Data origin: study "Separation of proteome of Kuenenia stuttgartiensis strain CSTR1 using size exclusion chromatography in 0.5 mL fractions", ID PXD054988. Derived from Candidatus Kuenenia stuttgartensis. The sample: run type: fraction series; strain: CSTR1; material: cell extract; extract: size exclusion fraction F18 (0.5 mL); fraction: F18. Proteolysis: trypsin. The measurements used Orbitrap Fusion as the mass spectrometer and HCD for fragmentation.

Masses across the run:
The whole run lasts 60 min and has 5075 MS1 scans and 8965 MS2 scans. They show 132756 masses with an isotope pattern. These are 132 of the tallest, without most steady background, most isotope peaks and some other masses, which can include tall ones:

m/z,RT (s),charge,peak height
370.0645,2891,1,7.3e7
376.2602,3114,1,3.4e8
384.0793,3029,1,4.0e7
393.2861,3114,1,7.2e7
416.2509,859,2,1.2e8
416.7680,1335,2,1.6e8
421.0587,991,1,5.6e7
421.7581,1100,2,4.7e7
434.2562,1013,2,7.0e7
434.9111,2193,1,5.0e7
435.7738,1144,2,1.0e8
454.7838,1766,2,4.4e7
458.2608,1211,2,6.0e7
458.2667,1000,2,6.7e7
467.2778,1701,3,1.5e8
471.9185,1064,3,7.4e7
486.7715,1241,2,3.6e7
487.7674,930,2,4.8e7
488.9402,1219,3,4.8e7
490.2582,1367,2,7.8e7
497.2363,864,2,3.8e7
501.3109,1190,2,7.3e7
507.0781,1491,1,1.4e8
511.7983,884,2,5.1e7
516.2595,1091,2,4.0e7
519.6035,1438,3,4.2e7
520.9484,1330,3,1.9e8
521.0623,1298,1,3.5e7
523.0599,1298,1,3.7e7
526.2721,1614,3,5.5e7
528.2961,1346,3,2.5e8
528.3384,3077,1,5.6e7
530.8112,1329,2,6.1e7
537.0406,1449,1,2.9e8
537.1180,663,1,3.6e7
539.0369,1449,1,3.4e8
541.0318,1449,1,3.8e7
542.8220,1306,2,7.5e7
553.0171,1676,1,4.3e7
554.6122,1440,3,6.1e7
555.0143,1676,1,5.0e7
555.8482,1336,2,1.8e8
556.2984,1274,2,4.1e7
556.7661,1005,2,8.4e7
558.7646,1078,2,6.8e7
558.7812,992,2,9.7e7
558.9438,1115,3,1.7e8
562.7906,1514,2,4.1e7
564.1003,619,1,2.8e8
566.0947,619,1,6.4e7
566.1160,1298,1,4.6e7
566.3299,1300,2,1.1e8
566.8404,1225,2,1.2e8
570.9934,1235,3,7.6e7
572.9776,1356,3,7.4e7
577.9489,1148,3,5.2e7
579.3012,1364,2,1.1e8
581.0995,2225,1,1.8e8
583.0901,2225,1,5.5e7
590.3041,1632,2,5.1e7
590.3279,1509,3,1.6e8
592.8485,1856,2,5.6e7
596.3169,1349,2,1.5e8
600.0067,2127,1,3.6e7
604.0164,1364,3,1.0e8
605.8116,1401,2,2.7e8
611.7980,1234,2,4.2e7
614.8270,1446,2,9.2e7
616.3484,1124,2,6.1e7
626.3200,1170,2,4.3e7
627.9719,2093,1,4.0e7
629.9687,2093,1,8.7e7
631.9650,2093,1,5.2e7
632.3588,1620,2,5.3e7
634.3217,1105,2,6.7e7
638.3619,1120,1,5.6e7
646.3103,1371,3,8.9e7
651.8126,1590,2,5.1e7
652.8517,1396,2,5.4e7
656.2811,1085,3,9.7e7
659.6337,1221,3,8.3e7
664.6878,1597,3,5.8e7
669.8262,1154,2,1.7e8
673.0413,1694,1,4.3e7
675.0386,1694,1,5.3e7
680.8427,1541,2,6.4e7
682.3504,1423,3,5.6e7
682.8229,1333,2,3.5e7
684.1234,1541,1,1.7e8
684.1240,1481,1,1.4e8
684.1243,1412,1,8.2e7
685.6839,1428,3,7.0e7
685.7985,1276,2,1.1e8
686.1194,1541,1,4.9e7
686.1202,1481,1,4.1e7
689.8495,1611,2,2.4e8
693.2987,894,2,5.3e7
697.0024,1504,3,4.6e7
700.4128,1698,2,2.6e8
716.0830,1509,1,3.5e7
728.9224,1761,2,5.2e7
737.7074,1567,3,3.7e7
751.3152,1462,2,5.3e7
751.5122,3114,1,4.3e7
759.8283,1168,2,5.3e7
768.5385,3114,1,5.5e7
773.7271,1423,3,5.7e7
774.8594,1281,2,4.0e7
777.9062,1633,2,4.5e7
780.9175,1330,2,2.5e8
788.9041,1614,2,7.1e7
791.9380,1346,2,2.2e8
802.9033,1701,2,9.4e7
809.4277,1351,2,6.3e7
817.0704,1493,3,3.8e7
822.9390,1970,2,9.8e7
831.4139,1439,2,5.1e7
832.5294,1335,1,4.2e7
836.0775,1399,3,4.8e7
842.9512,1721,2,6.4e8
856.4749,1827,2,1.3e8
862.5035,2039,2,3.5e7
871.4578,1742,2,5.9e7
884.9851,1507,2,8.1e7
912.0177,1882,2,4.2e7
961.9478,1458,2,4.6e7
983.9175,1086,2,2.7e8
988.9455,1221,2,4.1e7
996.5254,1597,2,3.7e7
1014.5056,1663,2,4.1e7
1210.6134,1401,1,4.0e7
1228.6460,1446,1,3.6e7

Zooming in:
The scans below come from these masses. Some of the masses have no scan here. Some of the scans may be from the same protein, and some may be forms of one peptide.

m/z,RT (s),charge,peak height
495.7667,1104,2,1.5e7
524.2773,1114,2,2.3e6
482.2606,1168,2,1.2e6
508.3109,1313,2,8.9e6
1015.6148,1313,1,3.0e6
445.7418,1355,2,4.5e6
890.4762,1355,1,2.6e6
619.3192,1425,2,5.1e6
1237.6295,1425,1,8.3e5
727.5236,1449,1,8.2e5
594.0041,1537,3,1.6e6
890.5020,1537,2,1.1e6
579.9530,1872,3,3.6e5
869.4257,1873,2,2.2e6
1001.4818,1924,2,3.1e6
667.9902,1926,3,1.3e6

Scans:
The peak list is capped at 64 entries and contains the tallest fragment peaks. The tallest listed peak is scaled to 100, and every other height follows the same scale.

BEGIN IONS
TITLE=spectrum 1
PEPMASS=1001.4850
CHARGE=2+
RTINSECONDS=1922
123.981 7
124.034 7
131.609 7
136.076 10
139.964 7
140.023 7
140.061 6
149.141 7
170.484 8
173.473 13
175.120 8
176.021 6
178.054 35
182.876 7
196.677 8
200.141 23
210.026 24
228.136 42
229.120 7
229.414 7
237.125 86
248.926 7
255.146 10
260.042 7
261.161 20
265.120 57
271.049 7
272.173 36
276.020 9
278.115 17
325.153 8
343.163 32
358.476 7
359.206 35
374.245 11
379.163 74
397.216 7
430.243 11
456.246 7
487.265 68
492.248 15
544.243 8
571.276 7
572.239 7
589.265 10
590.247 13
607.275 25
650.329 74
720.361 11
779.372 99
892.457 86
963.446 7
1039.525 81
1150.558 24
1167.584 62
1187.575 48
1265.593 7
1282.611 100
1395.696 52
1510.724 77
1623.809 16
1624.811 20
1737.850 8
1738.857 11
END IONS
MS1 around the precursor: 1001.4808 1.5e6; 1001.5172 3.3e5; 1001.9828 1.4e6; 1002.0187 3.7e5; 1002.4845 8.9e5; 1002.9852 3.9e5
Peak labels:
175.120	y1 +R
272.173	y2 +P
359.206	y3 +S
430.243	y4 +A
487.265	y5 +G
650.329	y6 +Y
779.372	y7 +E
892.457	y8 +I
1039.525	y9 +F
1167.584	y10 +Q
1282.611	y11 +D
1395.696	y12 +L
1510.724	y13 +D
1623.809	y14 +L
1737.850	y15 +N
265.120	b2 +TY
379.163	b3 +N
492.248	b4 +L
607.275	b5 +D
720.361	b6 +L
963.446	b8 +DQ
255.146	y2-NH3
1150.558	y10-NH3
1265.593	y11-NH3
589.265	b5-H2O
590.247	b5-NH3
237.125	a2
200.141	internal-NL-CO
228.136	internal-NL
229.120	internal-LD
261.161	internal-FI
278.115	internal-YN
343.163	internal-NLD
456.246	internal-NLDL
136.076	immonium Y
1624.811	y14 isotope
1738.857	y15 isotope
Candidate peptides:
  TYNLDLDQFIEYGASPR	confident
From: MoxR-like ATPase in aerotolerance operon (KsCSTR_19160, Q1Q2G9, Kuenenia stuttgartiensis)

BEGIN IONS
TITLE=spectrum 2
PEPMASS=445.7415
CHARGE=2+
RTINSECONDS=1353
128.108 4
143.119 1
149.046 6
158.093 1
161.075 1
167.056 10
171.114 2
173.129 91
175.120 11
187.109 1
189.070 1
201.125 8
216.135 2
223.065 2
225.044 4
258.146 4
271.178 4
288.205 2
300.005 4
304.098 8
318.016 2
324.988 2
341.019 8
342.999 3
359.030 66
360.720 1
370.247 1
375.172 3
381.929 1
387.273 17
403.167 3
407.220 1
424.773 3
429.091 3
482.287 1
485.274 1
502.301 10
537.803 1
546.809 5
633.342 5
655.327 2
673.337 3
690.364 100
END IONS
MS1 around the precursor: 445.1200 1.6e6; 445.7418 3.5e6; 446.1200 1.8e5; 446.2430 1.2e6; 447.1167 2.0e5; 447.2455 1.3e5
Peak labels:
175.120	y1 +R
288.205	y2 +L
387.273	y3 +V
502.301	y4 +D
633.342	y5 +M
690.364	y6 +G
201.125	b2 +SI
258.146	b3 +G
158.093	y1-NH3
271.178	y2-NH3
370.247	y3-NH3
485.274	y4-NH3
673.337	y6-NH3
173.129	a2
143.119	internal-IG-CO
161.075	internal-GM-CO
171.114	internal-IG
189.070	internal-GM
304.098	internal-GMD
403.167	internal-GMDV
Candidate peptides:
  SIGMDVLR	confident
From: MoxR-like ATPase in aerotolerance operon (KsCSTR_19160, Q1Q2G9, Kuenenia stuttgartiensis)

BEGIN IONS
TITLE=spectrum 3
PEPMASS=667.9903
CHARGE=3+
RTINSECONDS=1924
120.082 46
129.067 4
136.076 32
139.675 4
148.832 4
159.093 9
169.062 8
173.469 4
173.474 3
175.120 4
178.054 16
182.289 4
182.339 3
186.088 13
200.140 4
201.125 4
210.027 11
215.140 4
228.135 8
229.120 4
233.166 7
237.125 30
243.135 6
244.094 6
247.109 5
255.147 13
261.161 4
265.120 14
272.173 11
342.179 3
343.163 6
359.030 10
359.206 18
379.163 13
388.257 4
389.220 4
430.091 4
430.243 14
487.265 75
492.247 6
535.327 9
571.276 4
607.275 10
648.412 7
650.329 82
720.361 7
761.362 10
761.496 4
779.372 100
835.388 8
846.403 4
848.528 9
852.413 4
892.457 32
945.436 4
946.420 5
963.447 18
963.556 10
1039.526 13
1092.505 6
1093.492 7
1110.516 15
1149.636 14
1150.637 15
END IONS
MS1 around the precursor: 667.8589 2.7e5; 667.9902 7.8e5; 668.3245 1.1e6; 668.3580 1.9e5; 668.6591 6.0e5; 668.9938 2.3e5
The same neutral mass as scan 1, in a different charge state and at about the same time. Shared peaks include that scan's y2, y3, y4, y5, y6, y7, y8 and y9.
Peak labels:
175.120	y1 +R
272.173	y2 +P
359.206	y3 +S
430.243	y4 +A
487.265	y5 +G
650.329	y6 +Y
779.372	y7 +E
892.457	y8 +I
1039.526	y9 +F
265.120	b2 +TY
379.163	b3 +N
492.247	b4 +L
607.275	b5 +D
720.361	b6 +L
835.388	b7 +D
963.447	b8 +Q
1110.516	b9 +F
255.147	y2-NH3
342.179	y3-NH3
761.362	y7-H2O
247.109	b2-H2O
945.436	b8-H2O
946.420	b8-NH3
1092.505	b9-H2O
1093.492	b9-NH3
237.125	a2
129.067	internal-GA
200.140	internal-NL-CO
201.125	internal-LD-CO
215.140	internal-IE-CO
228.135	internal-NL
229.120	internal-LD
233.166	internal-FI-CO
243.135	internal-IE
244.094	internal-DQ
261.161	internal-FI
343.163	internal-NLD
389.220	internal-QFI
120.082	immonium F
136.076	immonium Y
Candidate peptides:
  TYNLDLDQFIEYGASPR	confident
From: MoxR-like ATPase in aerotolerance operon (KsCSTR_19160, Q1Q2G9, Kuenenia stuttgartiensis)

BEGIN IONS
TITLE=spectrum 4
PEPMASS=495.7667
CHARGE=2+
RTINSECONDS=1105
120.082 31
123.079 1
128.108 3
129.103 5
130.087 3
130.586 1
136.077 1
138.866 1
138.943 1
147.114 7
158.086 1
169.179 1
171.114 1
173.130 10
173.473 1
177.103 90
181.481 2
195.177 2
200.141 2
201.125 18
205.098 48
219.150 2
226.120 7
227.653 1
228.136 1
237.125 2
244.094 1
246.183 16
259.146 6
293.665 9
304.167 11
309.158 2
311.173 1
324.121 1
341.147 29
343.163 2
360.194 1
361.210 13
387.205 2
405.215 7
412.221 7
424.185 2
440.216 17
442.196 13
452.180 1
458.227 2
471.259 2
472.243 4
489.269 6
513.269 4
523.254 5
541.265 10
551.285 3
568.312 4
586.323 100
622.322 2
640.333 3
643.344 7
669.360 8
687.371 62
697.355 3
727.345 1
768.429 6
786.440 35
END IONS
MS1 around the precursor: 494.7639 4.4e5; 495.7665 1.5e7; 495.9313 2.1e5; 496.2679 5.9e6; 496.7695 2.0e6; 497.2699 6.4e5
Peak labels:
147.114	y1 +K
246.183	y2 +V
361.210	y3 +D
489.269	y4 +Q
586.323	y5 +P
293.665	y5^2
687.371	y6 +T
786.440	y7 +V
205.098	b2 +GF
304.167	b3 +V
405.215	b4 +T
129.103	y1-H2O
130.087	y1-NH3
471.259	y4-H2O
472.243	y4-NH3
568.312	y5-H2O
669.360	y6-H2O
768.429	y7-H2O
387.205	b4-H2O
727.345	b7-H2O
177.103	a2
173.130	internal-VT-CO
201.125	internal-VT
226.120	internal-PQ
244.094	internal-QD
341.147	internal-PQD
343.163	internal-QDV
440.216	internal-PQDV
442.196	internal-TPQD
120.082	immonium F
Candidate peptides:
  GFVTPQDVK	confident
From: MoxR-like ATPase in aerotolerance operon (KsCSTR_19160, Q1Q2G9, Kuenenia stuttgartiensis)

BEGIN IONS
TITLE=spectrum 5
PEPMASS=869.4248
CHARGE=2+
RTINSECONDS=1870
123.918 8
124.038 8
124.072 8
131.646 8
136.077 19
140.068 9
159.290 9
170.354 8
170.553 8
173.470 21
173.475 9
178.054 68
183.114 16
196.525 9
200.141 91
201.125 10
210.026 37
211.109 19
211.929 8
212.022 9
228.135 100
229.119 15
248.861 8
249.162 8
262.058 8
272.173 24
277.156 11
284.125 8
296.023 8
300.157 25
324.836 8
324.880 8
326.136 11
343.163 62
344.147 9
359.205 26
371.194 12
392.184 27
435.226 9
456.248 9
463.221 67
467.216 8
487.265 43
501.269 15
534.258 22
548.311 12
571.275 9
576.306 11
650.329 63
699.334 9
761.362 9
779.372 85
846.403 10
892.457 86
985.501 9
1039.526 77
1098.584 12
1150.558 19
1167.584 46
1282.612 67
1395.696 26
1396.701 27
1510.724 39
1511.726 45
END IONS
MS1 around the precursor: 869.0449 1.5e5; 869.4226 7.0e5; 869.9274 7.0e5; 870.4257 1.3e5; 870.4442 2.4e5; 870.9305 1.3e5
Against scan 3, the neutral mass is about 264.11 Da lighter. Shared peaks include that scan's y2, y3, y5, y6, y7, y8 and y9. Shifted by that mass: that scan's b4 to 228.135 (b2 here), b5 to 343.163 (b3 here), b6 to 456.248 (b4 here), b7 to 571.275 (b5 here), b8 to 699.334 (b6 here).
Peak labels:
272.173	y2 +PR
359.205	y3 +S
487.265	y5 +GA
650.329	y6 +Y
779.372	y7 +E
892.457	y8 +I
1039.526	y9 +F
1167.584	y10 +Q
1282.612	y11 +D
1395.696	y12 +L
1510.724	y13 +D
228.135	b2 +NL
343.163	b3 +D
456.248	b4 +L
571.275	b5 +D
699.334	b6 +Q
846.403	b7 +F
761.362	y7-H2O
1150.558	y10-NH3
211.109	b2-NH3
326.136	b3-NH3
200.141	a2
201.125	internal-LD-CO
229.119	internal-LD
344.147	internal-DLD
463.221	internal-IEYG
136.077	immonium Y
1396.701	y12 isotope
1511.726	y13 isotope
Candidate peptides:
  NLDLDQFIEYGASPR	confident
From: MoxR-like ATPase in aerotolerance operon (KsCSTR_19160, Q1Q2G9, Kuenenia stuttgartiensis)

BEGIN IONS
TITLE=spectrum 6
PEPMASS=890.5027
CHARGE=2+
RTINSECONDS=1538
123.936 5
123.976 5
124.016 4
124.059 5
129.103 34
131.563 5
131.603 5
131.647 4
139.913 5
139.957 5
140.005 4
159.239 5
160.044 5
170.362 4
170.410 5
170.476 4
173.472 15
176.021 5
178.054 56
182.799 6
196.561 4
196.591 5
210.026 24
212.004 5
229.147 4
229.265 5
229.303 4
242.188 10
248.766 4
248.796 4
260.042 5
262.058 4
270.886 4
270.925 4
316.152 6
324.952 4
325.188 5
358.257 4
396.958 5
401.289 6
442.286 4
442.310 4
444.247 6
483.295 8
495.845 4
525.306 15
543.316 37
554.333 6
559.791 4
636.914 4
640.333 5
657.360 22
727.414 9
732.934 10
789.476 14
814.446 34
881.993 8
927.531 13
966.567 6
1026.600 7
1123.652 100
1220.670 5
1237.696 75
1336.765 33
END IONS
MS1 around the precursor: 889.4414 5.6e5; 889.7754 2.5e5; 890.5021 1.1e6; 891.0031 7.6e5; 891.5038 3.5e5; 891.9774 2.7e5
Peak labels:
401.289	y3 +ILR
727.414	y6 +PND
814.446	y7 +S
927.531	y8 +I
1026.600	y9 +V
1123.652	y10 +P
1237.696	y11 +N
1336.765	y12 +V
732.934	y13^2 +K
789.476	y14^2 +I
316.152	b3 +SDI
444.247	b4 +K
543.316	b5 +V
657.360	b6 +N
966.567	b9 +PVI
1220.670	y11-NH3
525.306	b5-H2O
640.333	b6-NH3
881.993	precursor-NH3^2
242.188	internal-IK
Candidate peptides:
  SDIKVNPVISPNDILR	confident
From: MoxR-like ATPase in aerotolerance operon (KsCSTR_19160, Q1Q2G9, Kuenenia stuttgartiensis)

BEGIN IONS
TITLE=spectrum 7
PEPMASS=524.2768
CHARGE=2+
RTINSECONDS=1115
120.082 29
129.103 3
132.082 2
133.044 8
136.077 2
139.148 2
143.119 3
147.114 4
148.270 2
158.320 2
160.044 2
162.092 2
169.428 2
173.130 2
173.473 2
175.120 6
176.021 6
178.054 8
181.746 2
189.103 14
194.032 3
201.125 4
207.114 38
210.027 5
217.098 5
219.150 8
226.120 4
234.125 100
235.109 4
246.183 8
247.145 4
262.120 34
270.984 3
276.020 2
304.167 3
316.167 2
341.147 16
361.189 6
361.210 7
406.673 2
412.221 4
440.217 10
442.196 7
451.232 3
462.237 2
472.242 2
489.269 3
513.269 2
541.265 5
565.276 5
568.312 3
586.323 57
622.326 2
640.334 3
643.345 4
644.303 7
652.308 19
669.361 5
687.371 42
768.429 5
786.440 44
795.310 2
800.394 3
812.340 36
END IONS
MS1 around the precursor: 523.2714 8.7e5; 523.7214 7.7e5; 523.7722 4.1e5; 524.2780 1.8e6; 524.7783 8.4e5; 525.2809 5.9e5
Compared with scan 4, the neutral mass is about 57.02 Da heavier. Shared peaks include that scan's y1, y2, y3, y4, y5, y6 and y7. Shifted by that mass: scan 4's b2 to 262.120, b3 to 361.189, b4 to 462.237.
Peak labels:
147.114	y1 +K
246.183	y2 +V
361.210	y3 +D
489.269	y4 +Q
586.323	y5 +P
687.371	y6 +T
786.440	y7 +V
262.120	b2 +[Carbamidomethyl]-GF
361.189	b3 +V
462.237	b4 +T
129.103	y1-H2O
472.242	y4-NH3
568.312	y5-H2O
669.361	y6-H2O
768.429	y7-H2O
234.125	a2
173.130	internal-VT-CO
201.125	internal-VT
219.150	internal-FV-CO
226.120	internal-PQ
247.145	internal-FV
341.147	internal-PQD
440.217	internal-PQDV
442.196	internal-TPQD
120.082	immonium F
Candidate peptides:
  [Carbamidomethyl]-GFVTPQDVK	leaning
From: MoxR-like ATPase in aerotolerance operon (KsCSTR_19160, Q1Q2G9, Kuenenia stuttgartiensis), if the peptide is right

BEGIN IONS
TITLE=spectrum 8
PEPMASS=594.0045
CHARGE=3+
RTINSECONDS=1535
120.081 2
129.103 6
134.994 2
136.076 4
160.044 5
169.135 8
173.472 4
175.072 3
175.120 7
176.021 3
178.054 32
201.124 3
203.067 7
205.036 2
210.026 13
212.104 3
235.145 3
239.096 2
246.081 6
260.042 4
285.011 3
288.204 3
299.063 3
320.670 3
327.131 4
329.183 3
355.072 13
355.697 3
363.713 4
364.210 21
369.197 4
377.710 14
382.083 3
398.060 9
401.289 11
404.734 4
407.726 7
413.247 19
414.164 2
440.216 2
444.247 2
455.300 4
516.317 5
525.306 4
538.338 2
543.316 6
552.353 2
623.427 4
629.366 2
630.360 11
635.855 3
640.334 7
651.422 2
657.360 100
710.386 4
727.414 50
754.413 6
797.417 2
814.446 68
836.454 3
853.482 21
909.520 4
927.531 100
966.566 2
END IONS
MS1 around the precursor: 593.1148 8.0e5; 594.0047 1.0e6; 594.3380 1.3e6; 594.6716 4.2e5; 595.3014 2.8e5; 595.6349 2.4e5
Same neutral mass as scan 6, in a different charge state and at about the same time. The peaks in common include scan 6's b4, b5, b6, b9, y3, y6, y7 and y8.
Peak labels:
175.120	y1 +R
288.204	y2 +L
401.289	y3 +I
516.317	y4 +D
630.360	y5 +N
727.414	y6 +P
364.210	y6^2
814.446	y7 +S
407.726	y7^2
927.531	y8 +I
203.067	b2 +SD
444.247	b4 +IK
543.316	b5 +V
657.360	b6 +N
329.183	b6^2
754.413	b7 +P
377.710	b7^2
853.482	b8 +V
966.566	b9 +I
710.386	y6-NH3
355.697	y6-NH3^2
797.417	y7-NH3
909.520	y8-H2O
525.306	b5-H2O
640.334	b6-NH3
320.670	b6-NH3^2
369.197	b7-NH3^2
836.454	b8-NH3
175.072	a2
629.366	a6
201.124	internal-IS
212.104	internal-NP
327.131	internal-PND
414.164	internal-SPND
440.216	internal-PNDI
455.300	internal-IKVN
Candidate peptides:
  SDIKVNPVISPNDILR	confident
From: MoxR-like ATPase in aerotolerance operon (KsCSTR_19160, Q1Q2G9, Kuenenia stuttgartiensis)

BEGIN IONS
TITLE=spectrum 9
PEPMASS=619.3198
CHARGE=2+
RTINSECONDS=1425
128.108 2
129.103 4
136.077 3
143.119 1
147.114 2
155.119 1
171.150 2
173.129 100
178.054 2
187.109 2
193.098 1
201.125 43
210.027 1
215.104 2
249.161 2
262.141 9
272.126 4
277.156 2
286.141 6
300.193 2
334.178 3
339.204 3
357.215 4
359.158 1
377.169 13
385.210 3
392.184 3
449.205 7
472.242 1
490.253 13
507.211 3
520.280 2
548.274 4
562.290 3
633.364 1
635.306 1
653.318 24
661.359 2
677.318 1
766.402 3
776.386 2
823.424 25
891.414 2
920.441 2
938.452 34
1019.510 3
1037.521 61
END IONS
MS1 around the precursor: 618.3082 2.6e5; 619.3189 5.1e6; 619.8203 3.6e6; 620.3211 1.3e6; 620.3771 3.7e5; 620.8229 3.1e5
Peak labels:
147.114	y1 +K
262.141	y2 +D
377.169	y3 +D
490.253	y4 +I
653.318	y5 +Y
766.402	y6 +I
823.424	y7 +G
938.452	y8 +D
1037.521	y9 +V
201.125	b2 +TV
300.193	b3 +V
472.242	b5 +DG
129.103	y1-H2O
359.158	y3-H2O
635.306	y5-H2O
920.441	y8-H2O
1019.510	y9-H2O
173.129	a2
187.109	internal-VD-CO
215.104	internal-VD
249.161	internal-IY-CO
272.126	internal-VDG
277.156	internal-IY
286.141	internal-DGI
334.178	internal-GIY
385.210	internal-VDGI
392.184	internal-YID
449.205	internal-DGIY
507.211	internal-YIDD
136.077	immonium Y
Candidate peptides:
  TVVDGIYIDDK	confident
From: MoxR-like ATPase in aerotolerance operon (KsCSTR_19160, Q1Q2G9, Kuenenia stuttgartiensis)

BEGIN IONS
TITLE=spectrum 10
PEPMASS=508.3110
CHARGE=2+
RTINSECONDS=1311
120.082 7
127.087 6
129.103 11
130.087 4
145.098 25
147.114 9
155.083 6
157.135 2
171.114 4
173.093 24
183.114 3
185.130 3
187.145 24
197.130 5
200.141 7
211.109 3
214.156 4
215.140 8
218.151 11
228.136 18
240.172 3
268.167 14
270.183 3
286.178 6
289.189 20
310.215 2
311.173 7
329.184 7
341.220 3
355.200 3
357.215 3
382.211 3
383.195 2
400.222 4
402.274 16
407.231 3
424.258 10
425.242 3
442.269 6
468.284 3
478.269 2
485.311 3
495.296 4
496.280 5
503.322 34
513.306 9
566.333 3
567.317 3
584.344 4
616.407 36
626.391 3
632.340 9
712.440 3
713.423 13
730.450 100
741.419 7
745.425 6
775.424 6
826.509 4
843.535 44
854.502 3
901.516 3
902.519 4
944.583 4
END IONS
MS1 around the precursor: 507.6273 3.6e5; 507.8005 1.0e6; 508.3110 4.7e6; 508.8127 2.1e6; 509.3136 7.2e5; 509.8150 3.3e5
Peak labels:
147.114	y1 +K
218.151	y2 +A
289.189	y3 +A
402.274	y4 +L
503.322	y5 +T
616.407	y6 +L
730.450	y7 +N
843.535	y8 +I
944.583	y9 +T
173.093	b2 +AT
286.178	b3 +I
400.222	b4 +N
513.306	b5 +L
129.103	y1-H2O
130.087	y1-NH3
200.141	y2-H2O
485.311	y5-H2O
712.440	y7-H2O
713.423	y7-NH3
357.215	y7-NH3^2
826.509	y8-NH3
155.083	b2-H2O
268.167	b3-H2O
382.211	b4-H2O
383.195	b4-NH3
495.296	b5-H2O
496.280	b5-NH3
145.098	a2
157.135	internal-LA-CO
185.130	internal-LA
187.145	internal-TI-CO
197.130	internal-TI-H2O
215.140	internal-TI
228.136	internal-IN
311.173	internal-TIN-H2O
329.184	internal-TIN
341.220	internal-INL
442.269	internal-TINL
Candidate peptides:
  ATINLTLAAK	confident
From: MoxR-like ATPase in aerotolerance operon (KsCSTR_19160, Q1Q2G9, Kuenenia stuttgartiensis)
Probable co-eluting peptide: IGVLGLNGSGK (2+), giving b2 171.114, b3 270.183, y7 632.340, y8 745.425, y10 901.516

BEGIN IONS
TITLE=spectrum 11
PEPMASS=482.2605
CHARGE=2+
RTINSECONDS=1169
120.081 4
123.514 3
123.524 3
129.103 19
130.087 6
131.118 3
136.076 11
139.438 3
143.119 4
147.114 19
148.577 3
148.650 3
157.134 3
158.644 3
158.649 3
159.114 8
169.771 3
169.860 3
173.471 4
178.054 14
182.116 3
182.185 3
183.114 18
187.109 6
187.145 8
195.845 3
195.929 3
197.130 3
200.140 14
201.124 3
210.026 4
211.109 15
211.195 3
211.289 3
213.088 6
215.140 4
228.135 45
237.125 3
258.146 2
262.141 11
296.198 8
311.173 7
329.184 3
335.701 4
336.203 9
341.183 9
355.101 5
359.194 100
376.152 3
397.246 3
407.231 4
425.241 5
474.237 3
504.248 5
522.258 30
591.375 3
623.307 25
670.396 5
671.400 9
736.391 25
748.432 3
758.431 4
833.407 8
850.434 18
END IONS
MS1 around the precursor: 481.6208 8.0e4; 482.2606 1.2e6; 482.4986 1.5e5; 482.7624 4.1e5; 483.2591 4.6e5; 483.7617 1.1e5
Peak labels:
147.114	y1 +K
262.141	y2 +D
359.194	y3 +P
522.258	y4 +Y
623.307	y5 +T
736.391	y6 +I
850.434	y7 +N
228.135	b2 +LN
129.103	y1-H2O
130.087	y1-NH3
341.183	y3-H2O
504.248	y4-H2O
833.407	y7-NH3
211.109	b2-NH3
425.241	b4-NH3
200.140	a2
187.145	internal-IT-CO
197.130	internal-IT-H2O
213.088	internal-PD
215.140	internal-IT
311.173	internal-NIT-H2O
329.184	internal-NIT
376.152	internal-YPD
136.076	immonium Y
Candidate peptides:
  LNITYPDK	confident
From: MoxR-like ATPase in aerotolerance operon (KsCSTR_19160, Q1Q2G9, Kuenenia stuttgartiensis)

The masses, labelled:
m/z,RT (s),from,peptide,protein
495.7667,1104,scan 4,GFVTPQDVK,MoxR-like ATPase in aerotolerance operon (Q1Q2G9)
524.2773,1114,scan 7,[Carbamidomethyl]-GFVTPQDVK (uncertain),"MoxR-like ATPase in aerotolerance operon (Q1Q2G9), if the peptide is right"
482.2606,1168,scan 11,LNITYPDK,MoxR-like ATPase in aerotolerance operon (Q1Q2G9)
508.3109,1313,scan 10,ATINLTLAAK,MoxR-like ATPase in aerotolerance operon (Q1Q2G9)
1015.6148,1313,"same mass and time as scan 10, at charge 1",ATINLTLAAK,MoxR-like ATPase in aerotolerance operon (Q1Q2G9)
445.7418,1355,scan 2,SIGMDVLR,MoxR-like ATPase in aerotolerance operon (Q1Q2G9)
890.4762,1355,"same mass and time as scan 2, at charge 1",SIGMDVLR,MoxR-like ATPase in aerotolerance operon (Q1Q2G9)
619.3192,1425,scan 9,TVVDGIYIDDK,MoxR-like ATPase in aerotolerance operon (Q1Q2G9)
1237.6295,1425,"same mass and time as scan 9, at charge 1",TVVDGIYIDDK,MoxR-like ATPase in aerotolerance operon (Q1Q2G9)
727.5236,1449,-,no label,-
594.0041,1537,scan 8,SDIKVNPVISPNDILR,MoxR-like ATPase in aerotolerance operon (Q1Q2G9)
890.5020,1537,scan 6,SDIKVNPVISPNDILR,MoxR-like ATPase in aerotolerance operon (Q1Q2G9)
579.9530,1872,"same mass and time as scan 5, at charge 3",NLDLDQFIEYGASPR,MoxR-like ATPase in aerotolerance operon (Q1Q2G9)
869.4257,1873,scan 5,NLDLDQFIEYGASPR,MoxR-like ATPase in aerotolerance operon (Q1Q2G9)
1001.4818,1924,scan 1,TYNLDLDQFIEYGASPR,MoxR-like ATPase in aerotolerance operon (Q1Q2G9)
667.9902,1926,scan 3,TYNLDLDQFIEYGASPR,MoxR-like ATPase in aerotolerance operon (Q1Q2G9)

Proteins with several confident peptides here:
- Scans 1, 2, 3, 4, 5, 6, 8, 9, 10 and 11: 8 peptides of MoxR-like ATPase in aerotolerance operon (KsCSTR_19160, Q1Q2G9, Kuenenia stuttgartiensis). These scans cover residues 181-188, 203-218, 221-231, 248-274 and 283-299 of its 329 residues. Scan 7 may belong here too.